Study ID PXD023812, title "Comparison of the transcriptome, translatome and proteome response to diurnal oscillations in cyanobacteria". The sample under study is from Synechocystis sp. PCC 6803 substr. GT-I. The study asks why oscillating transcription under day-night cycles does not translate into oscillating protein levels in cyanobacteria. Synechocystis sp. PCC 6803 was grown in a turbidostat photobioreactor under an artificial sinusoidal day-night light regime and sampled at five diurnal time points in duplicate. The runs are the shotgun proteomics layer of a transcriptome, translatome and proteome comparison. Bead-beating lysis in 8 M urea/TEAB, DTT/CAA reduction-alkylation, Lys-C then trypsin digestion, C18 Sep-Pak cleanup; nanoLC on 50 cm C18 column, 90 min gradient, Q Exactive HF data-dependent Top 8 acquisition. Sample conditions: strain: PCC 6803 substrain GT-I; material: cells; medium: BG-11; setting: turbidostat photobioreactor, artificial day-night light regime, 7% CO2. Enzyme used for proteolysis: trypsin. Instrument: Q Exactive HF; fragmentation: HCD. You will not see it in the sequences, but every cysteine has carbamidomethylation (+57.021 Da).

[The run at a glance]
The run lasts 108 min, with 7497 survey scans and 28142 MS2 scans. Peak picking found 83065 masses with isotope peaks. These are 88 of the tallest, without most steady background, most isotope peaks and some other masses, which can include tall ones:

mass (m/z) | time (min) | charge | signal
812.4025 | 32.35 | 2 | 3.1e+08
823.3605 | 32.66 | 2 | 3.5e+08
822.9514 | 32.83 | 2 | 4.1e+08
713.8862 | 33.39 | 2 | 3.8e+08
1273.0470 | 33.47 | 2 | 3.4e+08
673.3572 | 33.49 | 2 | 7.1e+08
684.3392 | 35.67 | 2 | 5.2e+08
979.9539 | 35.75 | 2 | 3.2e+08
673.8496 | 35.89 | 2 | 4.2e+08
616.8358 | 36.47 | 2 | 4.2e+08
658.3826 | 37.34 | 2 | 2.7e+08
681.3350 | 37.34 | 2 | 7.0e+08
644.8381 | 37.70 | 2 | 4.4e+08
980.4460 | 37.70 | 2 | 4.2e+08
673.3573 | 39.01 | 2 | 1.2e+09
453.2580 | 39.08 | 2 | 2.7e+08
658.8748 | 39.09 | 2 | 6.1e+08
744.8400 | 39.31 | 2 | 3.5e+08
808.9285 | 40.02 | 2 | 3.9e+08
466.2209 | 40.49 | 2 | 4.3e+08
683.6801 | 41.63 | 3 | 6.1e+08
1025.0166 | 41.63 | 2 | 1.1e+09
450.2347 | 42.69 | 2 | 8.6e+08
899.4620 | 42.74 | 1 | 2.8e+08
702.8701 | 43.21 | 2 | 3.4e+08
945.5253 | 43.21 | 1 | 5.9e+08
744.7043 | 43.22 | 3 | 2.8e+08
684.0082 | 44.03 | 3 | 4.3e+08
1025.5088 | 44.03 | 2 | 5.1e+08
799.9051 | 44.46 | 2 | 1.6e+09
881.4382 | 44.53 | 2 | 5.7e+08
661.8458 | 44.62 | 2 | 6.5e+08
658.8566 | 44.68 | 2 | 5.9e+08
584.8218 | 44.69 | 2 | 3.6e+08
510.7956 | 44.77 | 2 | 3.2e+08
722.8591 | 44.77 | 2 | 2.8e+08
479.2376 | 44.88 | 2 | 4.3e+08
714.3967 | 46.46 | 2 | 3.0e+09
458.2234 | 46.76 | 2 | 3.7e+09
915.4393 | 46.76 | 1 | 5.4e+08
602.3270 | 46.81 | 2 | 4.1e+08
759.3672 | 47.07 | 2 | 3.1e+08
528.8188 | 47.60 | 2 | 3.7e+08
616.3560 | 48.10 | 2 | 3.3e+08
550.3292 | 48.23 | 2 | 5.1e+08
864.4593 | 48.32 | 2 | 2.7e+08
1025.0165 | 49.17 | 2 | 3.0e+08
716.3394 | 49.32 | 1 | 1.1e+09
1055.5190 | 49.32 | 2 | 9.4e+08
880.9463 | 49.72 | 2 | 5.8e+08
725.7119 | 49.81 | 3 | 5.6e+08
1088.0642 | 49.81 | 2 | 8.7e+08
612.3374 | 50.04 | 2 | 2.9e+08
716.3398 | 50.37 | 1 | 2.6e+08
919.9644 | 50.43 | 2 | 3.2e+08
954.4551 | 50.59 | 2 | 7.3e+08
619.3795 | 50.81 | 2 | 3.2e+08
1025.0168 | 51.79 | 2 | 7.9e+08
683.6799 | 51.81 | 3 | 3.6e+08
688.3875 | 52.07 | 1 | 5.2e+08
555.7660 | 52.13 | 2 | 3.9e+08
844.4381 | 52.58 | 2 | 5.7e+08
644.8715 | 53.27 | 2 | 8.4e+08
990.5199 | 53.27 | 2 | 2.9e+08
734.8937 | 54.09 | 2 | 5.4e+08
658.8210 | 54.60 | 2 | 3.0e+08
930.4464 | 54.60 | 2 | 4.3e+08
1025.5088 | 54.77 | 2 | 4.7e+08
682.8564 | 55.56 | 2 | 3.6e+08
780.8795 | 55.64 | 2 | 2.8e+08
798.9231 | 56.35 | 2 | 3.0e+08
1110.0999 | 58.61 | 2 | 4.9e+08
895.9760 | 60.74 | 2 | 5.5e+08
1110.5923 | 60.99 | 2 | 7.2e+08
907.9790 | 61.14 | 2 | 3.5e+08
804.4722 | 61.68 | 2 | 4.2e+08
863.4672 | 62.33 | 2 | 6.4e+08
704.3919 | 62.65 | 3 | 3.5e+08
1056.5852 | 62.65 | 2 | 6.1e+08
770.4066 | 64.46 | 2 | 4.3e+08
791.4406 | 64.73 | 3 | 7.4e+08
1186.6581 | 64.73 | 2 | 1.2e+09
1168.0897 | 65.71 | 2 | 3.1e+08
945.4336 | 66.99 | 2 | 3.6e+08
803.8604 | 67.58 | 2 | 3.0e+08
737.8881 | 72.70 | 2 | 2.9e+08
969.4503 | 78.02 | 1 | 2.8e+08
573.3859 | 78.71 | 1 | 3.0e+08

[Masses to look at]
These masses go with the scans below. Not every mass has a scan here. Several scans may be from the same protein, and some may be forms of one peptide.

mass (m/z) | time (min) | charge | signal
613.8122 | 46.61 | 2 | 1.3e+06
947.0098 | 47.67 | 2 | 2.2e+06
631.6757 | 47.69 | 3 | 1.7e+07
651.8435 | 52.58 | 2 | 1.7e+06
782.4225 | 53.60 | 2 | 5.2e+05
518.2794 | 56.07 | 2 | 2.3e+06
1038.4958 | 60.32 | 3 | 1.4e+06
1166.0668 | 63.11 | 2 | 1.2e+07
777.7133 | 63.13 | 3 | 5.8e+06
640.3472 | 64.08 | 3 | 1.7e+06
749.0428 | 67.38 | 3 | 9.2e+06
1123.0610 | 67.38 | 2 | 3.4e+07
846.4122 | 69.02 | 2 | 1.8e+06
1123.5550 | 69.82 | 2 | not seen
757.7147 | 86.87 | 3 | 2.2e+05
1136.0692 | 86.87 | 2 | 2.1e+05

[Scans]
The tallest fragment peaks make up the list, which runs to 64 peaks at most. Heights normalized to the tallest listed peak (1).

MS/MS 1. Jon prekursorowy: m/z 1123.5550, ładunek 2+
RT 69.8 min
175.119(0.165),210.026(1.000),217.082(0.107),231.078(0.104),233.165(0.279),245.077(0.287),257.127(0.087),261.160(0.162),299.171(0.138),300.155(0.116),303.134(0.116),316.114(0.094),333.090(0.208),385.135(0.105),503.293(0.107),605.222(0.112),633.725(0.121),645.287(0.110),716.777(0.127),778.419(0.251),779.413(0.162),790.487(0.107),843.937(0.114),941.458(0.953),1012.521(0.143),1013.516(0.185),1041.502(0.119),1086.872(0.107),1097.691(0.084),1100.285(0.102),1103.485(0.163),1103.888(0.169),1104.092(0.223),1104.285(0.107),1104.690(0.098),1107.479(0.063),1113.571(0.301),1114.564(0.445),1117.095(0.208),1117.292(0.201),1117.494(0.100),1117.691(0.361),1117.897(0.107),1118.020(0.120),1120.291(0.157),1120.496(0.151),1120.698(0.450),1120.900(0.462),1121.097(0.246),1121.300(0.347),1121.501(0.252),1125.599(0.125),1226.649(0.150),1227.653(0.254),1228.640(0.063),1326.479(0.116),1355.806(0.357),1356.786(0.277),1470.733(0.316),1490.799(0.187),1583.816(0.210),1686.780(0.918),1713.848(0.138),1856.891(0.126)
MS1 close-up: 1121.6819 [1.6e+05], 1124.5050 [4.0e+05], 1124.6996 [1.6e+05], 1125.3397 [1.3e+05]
Leading candidate: FLEGSELNELTAYFQ(deam)SGALR (prob. 65%); or FLEGSELN(deam)ELTAYFQSGALR (prob. 30%)
Source protein: Phycobiliprotein ApcE (apcE, Q55544)
Marked peaks under the best match: 175.119 -> y1, 233.165 -> a2, 261.160 -> b2, 503.293 -> y5, 645.287 -> b6-H2O, 779.413 -> y7, 1013.516 -> y9, 1041.502 -> y19-NH3++, 1114.564 -> y10, 1227.653 -> y11, 1470.733 -> y13, 1583.816 -> y14, 1856.891 -> y17

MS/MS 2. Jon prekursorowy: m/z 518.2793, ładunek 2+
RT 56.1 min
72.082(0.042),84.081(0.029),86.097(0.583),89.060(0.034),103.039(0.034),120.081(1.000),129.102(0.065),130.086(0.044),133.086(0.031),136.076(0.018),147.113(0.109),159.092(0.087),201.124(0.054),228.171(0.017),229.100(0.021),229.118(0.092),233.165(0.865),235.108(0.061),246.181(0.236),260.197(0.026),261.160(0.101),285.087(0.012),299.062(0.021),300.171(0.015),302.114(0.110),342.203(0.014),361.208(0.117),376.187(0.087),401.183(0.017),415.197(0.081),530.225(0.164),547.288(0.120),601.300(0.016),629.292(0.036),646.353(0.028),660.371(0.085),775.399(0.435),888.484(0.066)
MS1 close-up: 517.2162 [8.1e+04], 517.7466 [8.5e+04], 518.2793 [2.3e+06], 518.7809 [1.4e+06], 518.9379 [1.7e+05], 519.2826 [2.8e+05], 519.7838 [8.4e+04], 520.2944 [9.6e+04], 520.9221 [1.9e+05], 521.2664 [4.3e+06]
Leading candidate: FIDLWDVK (prob. 99%)
Source protein: Biosynthetic arginine decarboxylase 2 (speA2, P72587)
Marked peaks: 72.082 -> V immonium, 84.081 -> K-NH3 immonium, 86.097 -> L/I immonium, 120.081 -> F immonium, 129.102 -> y1-H2O, 130.086 -> y1-NH3, 147.113 -> y1, 159.092 -> W immonium, 201.124 -> internal-ID-CO, 228.171 -> y2-H2O, 229.118 -> internal-ID, 233.165 -> a2, 246.181 -> y2, 261.160 -> b2, 300.171 -> internal-LW, 302.114 -> internal-WD, 342.203 -> internal-IDL, 361.208 -> y3, 376.187 -> b3, 401.183 -> internal-WDV, 415.197 -> internal-DLW, 530.225 -> internal-DLWD, 547.288 -> y4, 660.371 -> y5, 775.399 -> y6, 888.484 -> y7

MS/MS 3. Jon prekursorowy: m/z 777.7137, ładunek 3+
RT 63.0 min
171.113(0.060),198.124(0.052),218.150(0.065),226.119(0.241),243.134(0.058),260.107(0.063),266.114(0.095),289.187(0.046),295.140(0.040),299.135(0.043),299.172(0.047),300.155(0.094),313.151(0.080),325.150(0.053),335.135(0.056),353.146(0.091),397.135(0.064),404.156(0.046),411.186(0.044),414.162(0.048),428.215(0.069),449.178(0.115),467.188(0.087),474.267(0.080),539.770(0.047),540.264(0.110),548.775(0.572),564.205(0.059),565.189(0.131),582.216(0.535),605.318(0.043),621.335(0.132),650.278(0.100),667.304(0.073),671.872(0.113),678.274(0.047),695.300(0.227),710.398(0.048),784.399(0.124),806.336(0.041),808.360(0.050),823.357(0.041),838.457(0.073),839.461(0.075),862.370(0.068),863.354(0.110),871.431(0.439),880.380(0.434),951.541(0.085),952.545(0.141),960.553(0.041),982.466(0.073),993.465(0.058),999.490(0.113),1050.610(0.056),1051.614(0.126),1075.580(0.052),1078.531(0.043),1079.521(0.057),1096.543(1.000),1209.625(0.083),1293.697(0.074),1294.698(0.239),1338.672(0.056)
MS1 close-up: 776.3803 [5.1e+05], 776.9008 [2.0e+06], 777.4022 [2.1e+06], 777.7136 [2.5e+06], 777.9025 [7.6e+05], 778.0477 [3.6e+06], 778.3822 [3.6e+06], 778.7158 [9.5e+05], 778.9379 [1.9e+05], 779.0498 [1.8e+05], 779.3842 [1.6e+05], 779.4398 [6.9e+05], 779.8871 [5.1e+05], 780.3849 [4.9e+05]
Leading candidate: (pyro)-QGPSNDIQGLELPQSYFNAAAK (prob. 99%)
Source protein: Phycobiliprotein ApcE (apcE, Q55544)
Marked peaks: 171.113 -> internal-GL, 198.124 -> internal-PQ-CO, 218.150 -> y2, 226.119 -> internal-PQ, 243.134 -> internal-LE, 266.114 -> b3, 289.187 -> y3, 295.140 -> internal-PQS-H2O, 299.135 -> internal-PSN, 299.172 -> internal-IQG, 300.155 -> internal-GLE, 313.151 -> internal-PQS, 325.150 -> a4, 335.135 -> b4-H2O, 353.146 -> b4, 414.162 -> internal-PSND, 428.215 -> internal-QGLE, 449.178 -> b5-H2O, 467.188 -> b5, 474.267 -> y5, 539.770 -> y10-H2O++, 540.264 -> y10-NH3++, 548.775 -> y10++, 564.205 -> b6-H2O, 565.189 -> b6-NH3, 582.216 -> b6, 605.318 -> y11++, 621.335 -> y6, 667.304 -> a7, 678.274 -> b7-NH3, 695.300 -> b7, 784.399 -> y7, 806.336 -> b8-NH3, 823.357 -> b8, 862.370 -> b9-H2O, 863.354 -> b9-NH3, 871.431 -> y8, 880.380 -> b9, 982.466 -> y9-NH3, 993.465 -> b10, 999.490 -> y9, 1078.531 -> y10-H2O, 1079.521 -> y10-NH3, 1096.543 -> y10, 1209.625 -> y11, 1338.672 -> y12

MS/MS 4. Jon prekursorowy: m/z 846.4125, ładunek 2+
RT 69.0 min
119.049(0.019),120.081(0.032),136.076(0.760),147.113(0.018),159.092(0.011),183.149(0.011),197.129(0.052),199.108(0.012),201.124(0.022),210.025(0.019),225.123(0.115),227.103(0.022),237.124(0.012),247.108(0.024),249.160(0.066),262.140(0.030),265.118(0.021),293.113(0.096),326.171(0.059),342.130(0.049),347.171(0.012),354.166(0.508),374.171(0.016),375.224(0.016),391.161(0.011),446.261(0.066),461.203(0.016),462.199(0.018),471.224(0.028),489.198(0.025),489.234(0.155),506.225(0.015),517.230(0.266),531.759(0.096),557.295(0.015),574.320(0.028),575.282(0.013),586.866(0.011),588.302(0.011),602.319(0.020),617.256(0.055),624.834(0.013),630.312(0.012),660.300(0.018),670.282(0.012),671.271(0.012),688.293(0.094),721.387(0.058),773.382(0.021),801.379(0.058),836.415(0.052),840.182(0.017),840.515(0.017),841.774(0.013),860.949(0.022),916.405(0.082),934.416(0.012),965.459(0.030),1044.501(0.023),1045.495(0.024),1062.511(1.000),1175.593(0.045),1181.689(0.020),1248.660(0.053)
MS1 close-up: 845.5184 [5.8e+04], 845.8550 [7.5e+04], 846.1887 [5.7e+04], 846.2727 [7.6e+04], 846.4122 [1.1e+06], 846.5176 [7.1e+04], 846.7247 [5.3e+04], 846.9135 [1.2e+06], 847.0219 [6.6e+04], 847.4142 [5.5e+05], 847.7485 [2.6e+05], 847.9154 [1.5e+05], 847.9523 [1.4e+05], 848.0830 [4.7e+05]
Leading candidate: (pyro)-QLEYIPEDFQALDK (prob. 99%)
Source protein: Biosynthetic arginine decarboxylase 2 (speA2, P72587)
Marked peaks: 120.081 -> F immonium, 136.076 -> Y immonium, 147.113 -> y1, 197.129 -> a2, 199.108 -> internal-PE-CO, 225.123 -> b2, 227.103 -> internal-PE, 262.140 -> y2, 265.118 -> internal-EY-CO, 293.113 -> internal-EY, 326.171 -> a3, 342.130 -> internal-PED, 347.171 -> internal-FQA, 354.166 -> b3, 375.224 -> y3, 391.161 -> internal-DFQ, 446.261 -> y4, 462.199 -> internal-DFQA, 489.198 -> internal-PEDF, 489.234 -> a4, 517.230 -> b4, 531.759 -> y9++, 557.295 -> y5-NH3, 574.320 -> y5, 588.302 -> y10++, 602.319 -> a5, 617.256 -> internal-PEDFQ, 630.312 -> b5, 688.293 -> internal-PEDFQA, 721.387 -> y6, 836.415 -> y7, 965.459 -> y8, 1044.501 -> y9-H2O, 1045.495 -> y9-H2O M+1, 1062.511 -> y9, 1175.593 -> y10

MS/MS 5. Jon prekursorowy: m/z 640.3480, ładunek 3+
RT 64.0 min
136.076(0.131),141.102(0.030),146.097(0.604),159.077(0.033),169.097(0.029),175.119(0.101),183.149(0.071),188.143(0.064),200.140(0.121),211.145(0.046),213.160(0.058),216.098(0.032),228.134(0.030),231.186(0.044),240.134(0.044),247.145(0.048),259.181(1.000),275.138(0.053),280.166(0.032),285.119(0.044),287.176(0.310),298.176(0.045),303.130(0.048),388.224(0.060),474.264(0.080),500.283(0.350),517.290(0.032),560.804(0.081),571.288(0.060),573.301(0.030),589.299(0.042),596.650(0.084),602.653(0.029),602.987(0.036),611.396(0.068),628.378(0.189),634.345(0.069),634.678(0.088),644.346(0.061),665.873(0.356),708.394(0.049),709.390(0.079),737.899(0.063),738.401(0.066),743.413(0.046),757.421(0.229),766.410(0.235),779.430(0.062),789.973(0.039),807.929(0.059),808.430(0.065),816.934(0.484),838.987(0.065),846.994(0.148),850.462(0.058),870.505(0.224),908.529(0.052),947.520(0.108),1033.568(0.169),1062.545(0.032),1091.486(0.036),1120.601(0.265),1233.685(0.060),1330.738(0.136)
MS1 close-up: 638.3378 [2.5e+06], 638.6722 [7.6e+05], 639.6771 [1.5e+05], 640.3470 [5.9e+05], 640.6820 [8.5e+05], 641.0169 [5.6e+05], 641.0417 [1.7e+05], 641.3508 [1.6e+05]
Leading candidate: (+26)-IFTGGSPLSYLEKPVER (prob. 70%); or another sequence or form (prob. 30%)
Source protein: Phycobiliprotein ApcE (apcE, Q55544), if the peptide is right
Marked peaks: 136.076 -> Y immonium, 159.077 -> internal-TG, 175.119 -> y1, 183.149 -> internal-PL-CO, 211.145 -> internal-PL, 216.098 -> internal-TGG, 259.181 -> a2, 280.166 -> internal-SPL-H2O, 287.176 -> b2, 298.176 -> internal-SPL, 303.130 -> internal-TGGS, 388.224 -> b3, 500.283 -> y4, 517.290 -> y8++, 560.804 -> y9++, 571.288 -> b6-H2O, 589.299 -> b6, 628.378 -> y5, 634.345 -> precursor-H2O+++, 634.678 -> precursor-NH3+++, 665.873 -> y11++, 709.390 -> y12++, 737.899 -> y13++, 738.401 -> y13++ M+1, 757.421 -> y6, 766.410 -> y14++, 807.929 -> y15-H2O++, 808.430 -> y15-H2O++ M+1, 816.934 -> y15++, 870.505 -> y7, 1033.568 -> y8, 1120.601 -> y9, 1233.685 -> y10, 1330.738 -> y11

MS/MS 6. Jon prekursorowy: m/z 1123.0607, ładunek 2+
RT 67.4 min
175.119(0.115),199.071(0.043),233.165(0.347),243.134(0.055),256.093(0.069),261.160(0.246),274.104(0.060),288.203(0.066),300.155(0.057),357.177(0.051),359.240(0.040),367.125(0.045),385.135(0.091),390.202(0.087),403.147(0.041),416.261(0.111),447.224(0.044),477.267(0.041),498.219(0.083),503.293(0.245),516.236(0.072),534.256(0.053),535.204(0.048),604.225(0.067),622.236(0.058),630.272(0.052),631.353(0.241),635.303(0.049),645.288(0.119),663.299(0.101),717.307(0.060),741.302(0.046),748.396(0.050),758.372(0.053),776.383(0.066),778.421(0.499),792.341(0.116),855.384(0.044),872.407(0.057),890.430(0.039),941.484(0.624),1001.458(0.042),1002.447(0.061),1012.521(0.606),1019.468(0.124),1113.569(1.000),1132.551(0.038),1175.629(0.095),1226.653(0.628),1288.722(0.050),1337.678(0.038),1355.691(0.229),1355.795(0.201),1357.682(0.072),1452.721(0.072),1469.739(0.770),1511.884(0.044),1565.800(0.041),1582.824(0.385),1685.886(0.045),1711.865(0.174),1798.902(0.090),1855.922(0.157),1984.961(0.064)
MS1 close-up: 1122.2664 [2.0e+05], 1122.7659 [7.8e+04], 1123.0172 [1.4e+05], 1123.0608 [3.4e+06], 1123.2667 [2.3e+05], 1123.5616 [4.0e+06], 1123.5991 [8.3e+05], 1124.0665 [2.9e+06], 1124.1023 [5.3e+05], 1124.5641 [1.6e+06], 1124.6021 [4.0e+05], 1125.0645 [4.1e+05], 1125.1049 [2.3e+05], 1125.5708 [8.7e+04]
Leading candidate: FLEGSELNELTAYFQSGALR (prob. 99%)
Source protein: Phycobiliprotein ApcE (apcE, Q55544)
Marked peaks: 175.119 -> y1, 233.165 -> a2, 243.134 -> internal-LE, 256.093 -> internal-EGS-H2O, 261.160 -> b2, 274.104 -> internal-EGS, 288.203 -> y2, 300.155 -> internal-LEG, 357.177 -> internal-ELN, 359.240 -> y3, 390.202 -> b3, 403.147 -> internal-EGSE, 416.261 -> y4, 447.224 -> b4, 503.293 -> y5, 534.256 -> b5, 631.353 -> y6, 635.303 -> a6, 645.288 -> b6-H2O, 663.299 -> b6, 758.372 -> b7-H2O, 776.383 -> b7, 778.421 -> y7, 872.407 -> b8-H2O, 890.430 -> b8, 941.484 -> y8, 1001.458 -> b9-H2O, 1002.447 -> b9-NH3, 1012.521 -> y9, 1019.468 -> b9, 1113.569 -> y10, 1132.551 -> b10, 1226.653 -> y11, 1337.678 -> y12-H2O, 1355.691 -> y12, 1452.721 -> y13-NH3, 1469.739 -> y13, 1565.800 -> y14-NH3, 1582.824 -> y14, 1711.865 -> y15, 1798.902 -> y16, 1855.922 -> y17, 1984.961 -> y18

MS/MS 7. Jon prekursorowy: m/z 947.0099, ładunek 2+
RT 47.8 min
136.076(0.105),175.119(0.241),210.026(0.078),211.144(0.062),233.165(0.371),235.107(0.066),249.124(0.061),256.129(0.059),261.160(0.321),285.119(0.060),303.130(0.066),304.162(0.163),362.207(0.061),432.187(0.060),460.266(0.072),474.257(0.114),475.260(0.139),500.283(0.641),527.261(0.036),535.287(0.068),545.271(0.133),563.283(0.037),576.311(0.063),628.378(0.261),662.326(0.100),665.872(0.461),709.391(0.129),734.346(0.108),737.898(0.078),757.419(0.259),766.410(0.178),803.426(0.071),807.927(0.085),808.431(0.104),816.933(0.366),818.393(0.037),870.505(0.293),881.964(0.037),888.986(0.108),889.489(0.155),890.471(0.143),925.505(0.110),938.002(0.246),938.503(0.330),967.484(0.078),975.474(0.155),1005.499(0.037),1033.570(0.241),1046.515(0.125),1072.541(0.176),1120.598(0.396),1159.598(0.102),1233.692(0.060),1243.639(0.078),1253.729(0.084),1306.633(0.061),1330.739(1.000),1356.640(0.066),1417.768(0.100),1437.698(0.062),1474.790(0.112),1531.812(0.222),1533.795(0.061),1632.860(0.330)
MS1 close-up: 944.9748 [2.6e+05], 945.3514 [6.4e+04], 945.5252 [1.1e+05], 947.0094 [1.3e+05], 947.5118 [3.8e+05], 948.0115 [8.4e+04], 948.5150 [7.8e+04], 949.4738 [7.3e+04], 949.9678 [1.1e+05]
Leading candidate: IFTGGSPLSYLEKPVER (prob. 99%)
Source protein: Phycobiliprotein ApcE (apcE, Q55544)
Marked peaks: 136.076 -> Y immonium, 175.119 -> y1, 211.144 -> internal-PL, 233.165 -> a2, 249.124 -> internal-FT, 261.160 -> b2, 303.130 -> internal-TGGS, 304.162 -> y2, 362.207 -> b3, 500.283 -> y4, 535.287 -> a6, 545.271 -> b6-H2O, 563.283 -> b6, 628.378 -> y5, 665.872 -> y11++, 709.391 -> y12++, 737.898 -> y13++, 757.419 -> y6, 766.410 -> y14++, 807.927 -> y15-H2O++, 808.431 -> y15-H2O++ M+1, 816.933 -> y15++, 870.505 -> y7, 890.471 -> y16++, 938.002 -> precursor-H2O++, 938.503 -> precursor-NH3++, 1005.499 -> b10-H2O, 1033.570 -> y8, 1120.598 -> y9, 1233.692 -> y10, 1330.739 -> y11, 1417.768 -> y12, 1474.790 -> y13, 1531.812 -> y14, 1632.860 -> y15

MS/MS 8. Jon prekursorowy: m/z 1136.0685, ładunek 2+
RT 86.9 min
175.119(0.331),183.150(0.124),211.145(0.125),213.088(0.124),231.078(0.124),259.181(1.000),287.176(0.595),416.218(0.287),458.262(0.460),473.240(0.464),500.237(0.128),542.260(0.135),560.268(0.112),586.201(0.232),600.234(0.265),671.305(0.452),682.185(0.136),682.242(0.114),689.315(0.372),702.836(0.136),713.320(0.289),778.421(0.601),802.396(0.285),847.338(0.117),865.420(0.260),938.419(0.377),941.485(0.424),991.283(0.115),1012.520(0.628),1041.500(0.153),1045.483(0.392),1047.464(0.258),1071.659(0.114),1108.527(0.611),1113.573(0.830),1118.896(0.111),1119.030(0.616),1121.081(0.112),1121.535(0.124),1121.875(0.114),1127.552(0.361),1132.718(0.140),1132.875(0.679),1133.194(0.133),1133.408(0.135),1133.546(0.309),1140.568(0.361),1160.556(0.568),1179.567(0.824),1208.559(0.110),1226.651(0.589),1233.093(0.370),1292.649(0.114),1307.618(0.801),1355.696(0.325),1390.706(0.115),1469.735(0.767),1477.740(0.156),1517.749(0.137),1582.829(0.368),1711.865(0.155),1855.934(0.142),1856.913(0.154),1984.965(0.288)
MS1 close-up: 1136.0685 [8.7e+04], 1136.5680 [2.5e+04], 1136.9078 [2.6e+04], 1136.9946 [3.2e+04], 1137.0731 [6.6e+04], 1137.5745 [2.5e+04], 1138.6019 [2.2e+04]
Against scan 6, the neutral mass is about 26.02 Da heavier. Shared peaks include that scan's y10, y11, y12, y13, y14, y15, y17 and y18. Shifted by that mass: scan 6's b2 to 287.176, b3 to 416.218, b4 to 473.240, b5 to 560.268, b6 to 689.315.
Leading candidate: (+26)-FLEGSELNELTAYFQSGALR (prob. 85%); or another sequence or form (prob. 15%)
Source protein: Phycobiliprotein ApcE (apcE, Q55544)
Marked peaks: 175.119 -> y1, 259.181 -> a2, 287.176 -> b2, 416.218 -> b3, 473.240 -> b4, 542.260 -> b5-H2O, 560.268 -> b5, 671.305 -> b6-H2O, 689.315 -> b6, 778.421 -> y7, 802.396 -> b7, 941.485 -> y8, 1012.520 -> y9, 1045.483 -> b9, 1113.573 -> y10, 1127.552 -> precursor-NH3++, 1140.568 -> b10-H2O, 1226.651 -> y11, 1355.696 -> y12, 1469.735 -> y13, 1582.829 -> y14, 1711.865 -> y15, 1855.934 -> y17, 1984.965 -> y18

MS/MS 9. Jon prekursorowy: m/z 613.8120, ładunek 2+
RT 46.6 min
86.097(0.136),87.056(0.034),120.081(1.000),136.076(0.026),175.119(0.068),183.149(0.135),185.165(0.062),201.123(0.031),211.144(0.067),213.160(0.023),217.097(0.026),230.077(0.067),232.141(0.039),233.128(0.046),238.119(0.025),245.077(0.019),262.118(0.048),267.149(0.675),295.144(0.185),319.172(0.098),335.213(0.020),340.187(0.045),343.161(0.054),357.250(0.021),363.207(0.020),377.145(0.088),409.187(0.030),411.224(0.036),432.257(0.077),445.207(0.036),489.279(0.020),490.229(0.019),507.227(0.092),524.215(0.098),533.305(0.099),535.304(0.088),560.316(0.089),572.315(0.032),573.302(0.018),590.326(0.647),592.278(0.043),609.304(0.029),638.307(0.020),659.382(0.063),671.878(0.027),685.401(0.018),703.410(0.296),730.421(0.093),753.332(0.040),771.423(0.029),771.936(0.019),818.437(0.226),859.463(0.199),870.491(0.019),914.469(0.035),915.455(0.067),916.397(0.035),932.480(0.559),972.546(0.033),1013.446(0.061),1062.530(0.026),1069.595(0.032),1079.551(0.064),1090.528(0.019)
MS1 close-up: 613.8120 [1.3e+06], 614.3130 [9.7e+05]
Leading candidate: FFNDLGTLSGR (prob. 99%)
Source protein: Uncharacterized protein (sll7086, Q6ZEB2)
Marked peaks: 86.097 -> L/I immonium, 87.056 -> N immonium, 120.081 -> F immonium, 175.119 -> y1, 201.123 -> internal-LS, 230.077 -> internal-ND, 232.141 -> y2, 262.118 -> internal-FN, 267.149 -> a2, 295.144 -> b2, 319.172 -> y3, 343.161 -> internal-NDL, 377.145 -> internal-FND, 409.187 -> b3, 432.257 -> y4, 490.229 -> internal-FNDL, 524.215 -> b4, 533.305 -> y5, 572.315 -> y6-H2O, 573.302 -> y6-NH3, 590.326 -> y6, 685.401 -> y7-H2O, 703.410 -> y7, 818.437 -> y8, 914.469 -> y9-H2O, 915.455 -> y9-NH3, 932.480 -> y9, 1062.530 -> y10-NH3, 1079.551 -> y10

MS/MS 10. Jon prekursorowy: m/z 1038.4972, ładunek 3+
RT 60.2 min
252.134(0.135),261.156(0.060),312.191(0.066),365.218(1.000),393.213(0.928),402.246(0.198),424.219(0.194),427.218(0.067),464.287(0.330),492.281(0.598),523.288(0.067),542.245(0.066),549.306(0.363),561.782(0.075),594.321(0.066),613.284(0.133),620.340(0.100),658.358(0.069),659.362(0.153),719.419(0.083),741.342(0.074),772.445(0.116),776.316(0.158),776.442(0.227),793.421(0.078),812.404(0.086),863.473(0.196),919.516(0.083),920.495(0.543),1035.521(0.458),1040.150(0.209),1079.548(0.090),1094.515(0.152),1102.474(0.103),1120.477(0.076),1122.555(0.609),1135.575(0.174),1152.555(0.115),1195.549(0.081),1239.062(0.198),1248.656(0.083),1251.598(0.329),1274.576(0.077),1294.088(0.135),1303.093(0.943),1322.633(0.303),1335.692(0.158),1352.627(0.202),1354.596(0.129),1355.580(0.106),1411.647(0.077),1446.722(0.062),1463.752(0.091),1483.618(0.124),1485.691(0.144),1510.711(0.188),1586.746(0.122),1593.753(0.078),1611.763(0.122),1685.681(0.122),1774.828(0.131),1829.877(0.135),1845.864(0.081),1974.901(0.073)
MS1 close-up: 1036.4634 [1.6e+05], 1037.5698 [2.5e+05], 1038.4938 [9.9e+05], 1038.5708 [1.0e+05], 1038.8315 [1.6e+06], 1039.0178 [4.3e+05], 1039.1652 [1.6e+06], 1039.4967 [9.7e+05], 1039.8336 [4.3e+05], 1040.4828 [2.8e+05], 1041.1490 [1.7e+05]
Leading candidate: QPALVGASSDSRN(deam)GSVTYAESN(deam)GSGGLFGGLR (prob. 90%)
Source protein: Phycobiliprotein ApcE (apcE, Q55544)
Marked peaks: 393.213 -> b4-NH3, 402.246 -> y4, 492.281 -> b5-NH3, 561.782 -> y12++, 620.340 -> b7-NH3, 719.419 -> y7, 776.442 -> y8, 793.421 -> b9-H2O, 863.473 -> y9, 920.495 -> y10, 1035.521 -> y11, 1094.515 -> y22++, 1122.555 -> y12, 1152.555 -> b12-NH3, 1195.549 -> y24++, 1239.062 -> y25++, 1251.598 -> y13, 1274.576 -> y26++, 1294.088 -> y27-H2O++, 1303.093 -> y27++, 1322.633 -> y14, 1352.627 -> y28++, 1411.647 -> b15-NH3, 1485.691 -> y15, 1510.711 -> b16-NH3, 1586.746 -> y16, 1611.763 -> b17-NH3, 1774.828 -> b18-NH3, 1829.877 -> y19, 1845.864 -> b19-NH3, 1974.901 -> b20-NH3

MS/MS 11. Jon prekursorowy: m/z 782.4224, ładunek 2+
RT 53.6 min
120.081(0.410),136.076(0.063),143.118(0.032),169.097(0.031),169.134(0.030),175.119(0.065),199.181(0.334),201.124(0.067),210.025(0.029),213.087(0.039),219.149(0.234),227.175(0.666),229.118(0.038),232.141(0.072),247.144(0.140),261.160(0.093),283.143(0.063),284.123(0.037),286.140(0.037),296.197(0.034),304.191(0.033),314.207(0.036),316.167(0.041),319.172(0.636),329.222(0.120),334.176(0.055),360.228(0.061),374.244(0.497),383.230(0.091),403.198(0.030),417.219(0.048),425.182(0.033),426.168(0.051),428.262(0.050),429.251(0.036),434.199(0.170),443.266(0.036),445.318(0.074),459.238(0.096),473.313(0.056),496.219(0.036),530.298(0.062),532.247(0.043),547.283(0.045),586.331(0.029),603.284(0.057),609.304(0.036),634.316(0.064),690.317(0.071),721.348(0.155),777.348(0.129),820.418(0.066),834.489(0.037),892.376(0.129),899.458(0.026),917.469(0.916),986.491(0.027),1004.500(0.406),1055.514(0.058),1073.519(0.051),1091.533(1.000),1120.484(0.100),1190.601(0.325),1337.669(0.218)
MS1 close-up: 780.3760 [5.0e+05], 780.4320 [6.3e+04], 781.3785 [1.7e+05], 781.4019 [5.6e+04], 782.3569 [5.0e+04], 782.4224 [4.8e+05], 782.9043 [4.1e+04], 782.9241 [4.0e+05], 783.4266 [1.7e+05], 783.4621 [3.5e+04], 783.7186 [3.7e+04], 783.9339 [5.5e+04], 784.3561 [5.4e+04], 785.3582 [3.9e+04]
Leading candidate: LLFVSSPVSSLN(deam)SGR (prob. 99%)
Source protein: Slr1166 protein (slr1166, P74242)
Marked peaks: 120.081 -> F immonium, 175.119 -> y1, 199.181 -> a2, 201.124 -> internal-SL, 219.149 -> internal-FV-CO, 227.175 -> b2, 229.118 -> internal-LN(deam), 232.141 -> y2, 247.144 -> internal-FV, 261.160 -> internal-LF, 316.167 -> internal-FVS-H2O, 319.172 -> y3, 334.176 -> internal-FVS, 360.228 -> internal-LFV, 374.244 -> b3, 434.199 -> y4, 445.318 -> a4, 459.238 -> y9++, 473.313 -> b4, 547.283 -> y5, 634.316 -> y6, 721.348 -> y7, 820.418 -> y8, 899.458 -> y9-H2O, 917.469 -> y9, 986.491 -> y10-H2O, 1004.500 -> y10, 1073.519 -> y11-H2O, 1091.533 -> y11, 1190.601 -> y12, 1337.669 -> y13

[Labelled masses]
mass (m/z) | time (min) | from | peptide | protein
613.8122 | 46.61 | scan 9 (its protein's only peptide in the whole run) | FFNDLGTLSGR | Uncharacterized protein (Q6ZEB2) (rests on one peptide)
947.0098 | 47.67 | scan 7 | IFTGGSPLSYLEKPVER | apcE
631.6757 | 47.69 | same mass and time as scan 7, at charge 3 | IFTGGSPLSYLEKPVER | apcE
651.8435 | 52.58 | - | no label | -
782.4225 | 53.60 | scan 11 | LLFVSSPVSSLN(deam)SGR | Slr1166 protein (P74242)
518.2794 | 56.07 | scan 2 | FIDLWDVK | speA2
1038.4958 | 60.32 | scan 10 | QPALVGASSDSRN(deam)GSVTYAESN(deam)GSGGLFGGLR | apcE
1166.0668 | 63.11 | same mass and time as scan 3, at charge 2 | (pyro)-QGPSNDIQGLELPQSYFNAAAK | apcE
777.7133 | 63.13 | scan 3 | (pyro)-QGPSNDIQGLELPQSYFNAAAK | apcE
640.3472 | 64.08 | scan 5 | (+26)-IFTGGSPLSYLEKPVER (uncertain) | apcE, if the peptide is right
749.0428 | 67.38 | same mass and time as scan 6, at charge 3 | FLEGSELNELTAYFQSGALR | apcE
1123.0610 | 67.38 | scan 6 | FLEGSELNELTAYFQSGALR | apcE
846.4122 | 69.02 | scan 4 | (pyro)-QLEYIPEDFQALDK | speA2
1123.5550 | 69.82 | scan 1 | FLEGSELNELTAYFQ(deam)SGALR (site uncertain) | apcE
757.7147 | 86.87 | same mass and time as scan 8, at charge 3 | (+26)-FLEGSELNELTAYFQSGALR | apcE
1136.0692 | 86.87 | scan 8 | (+26)-FLEGSELNELTAYFQSGALR | apcE

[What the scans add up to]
- Scans 1, 3, 6, 7, 8 and 10: 4 peptides of Phycobiliprotein ApcE (apcE, Q55544). These scans cover residues 34-53, 75-123 and 242-263 of its 896 residues. Scan 5 may belong here too.
- Scans 2 and 4: 2 peptides of Biosynthetic arginine decarboxylase 2 (speA2, P72587). These scans cover residues 465-478 and 536-543 of its 659 residues.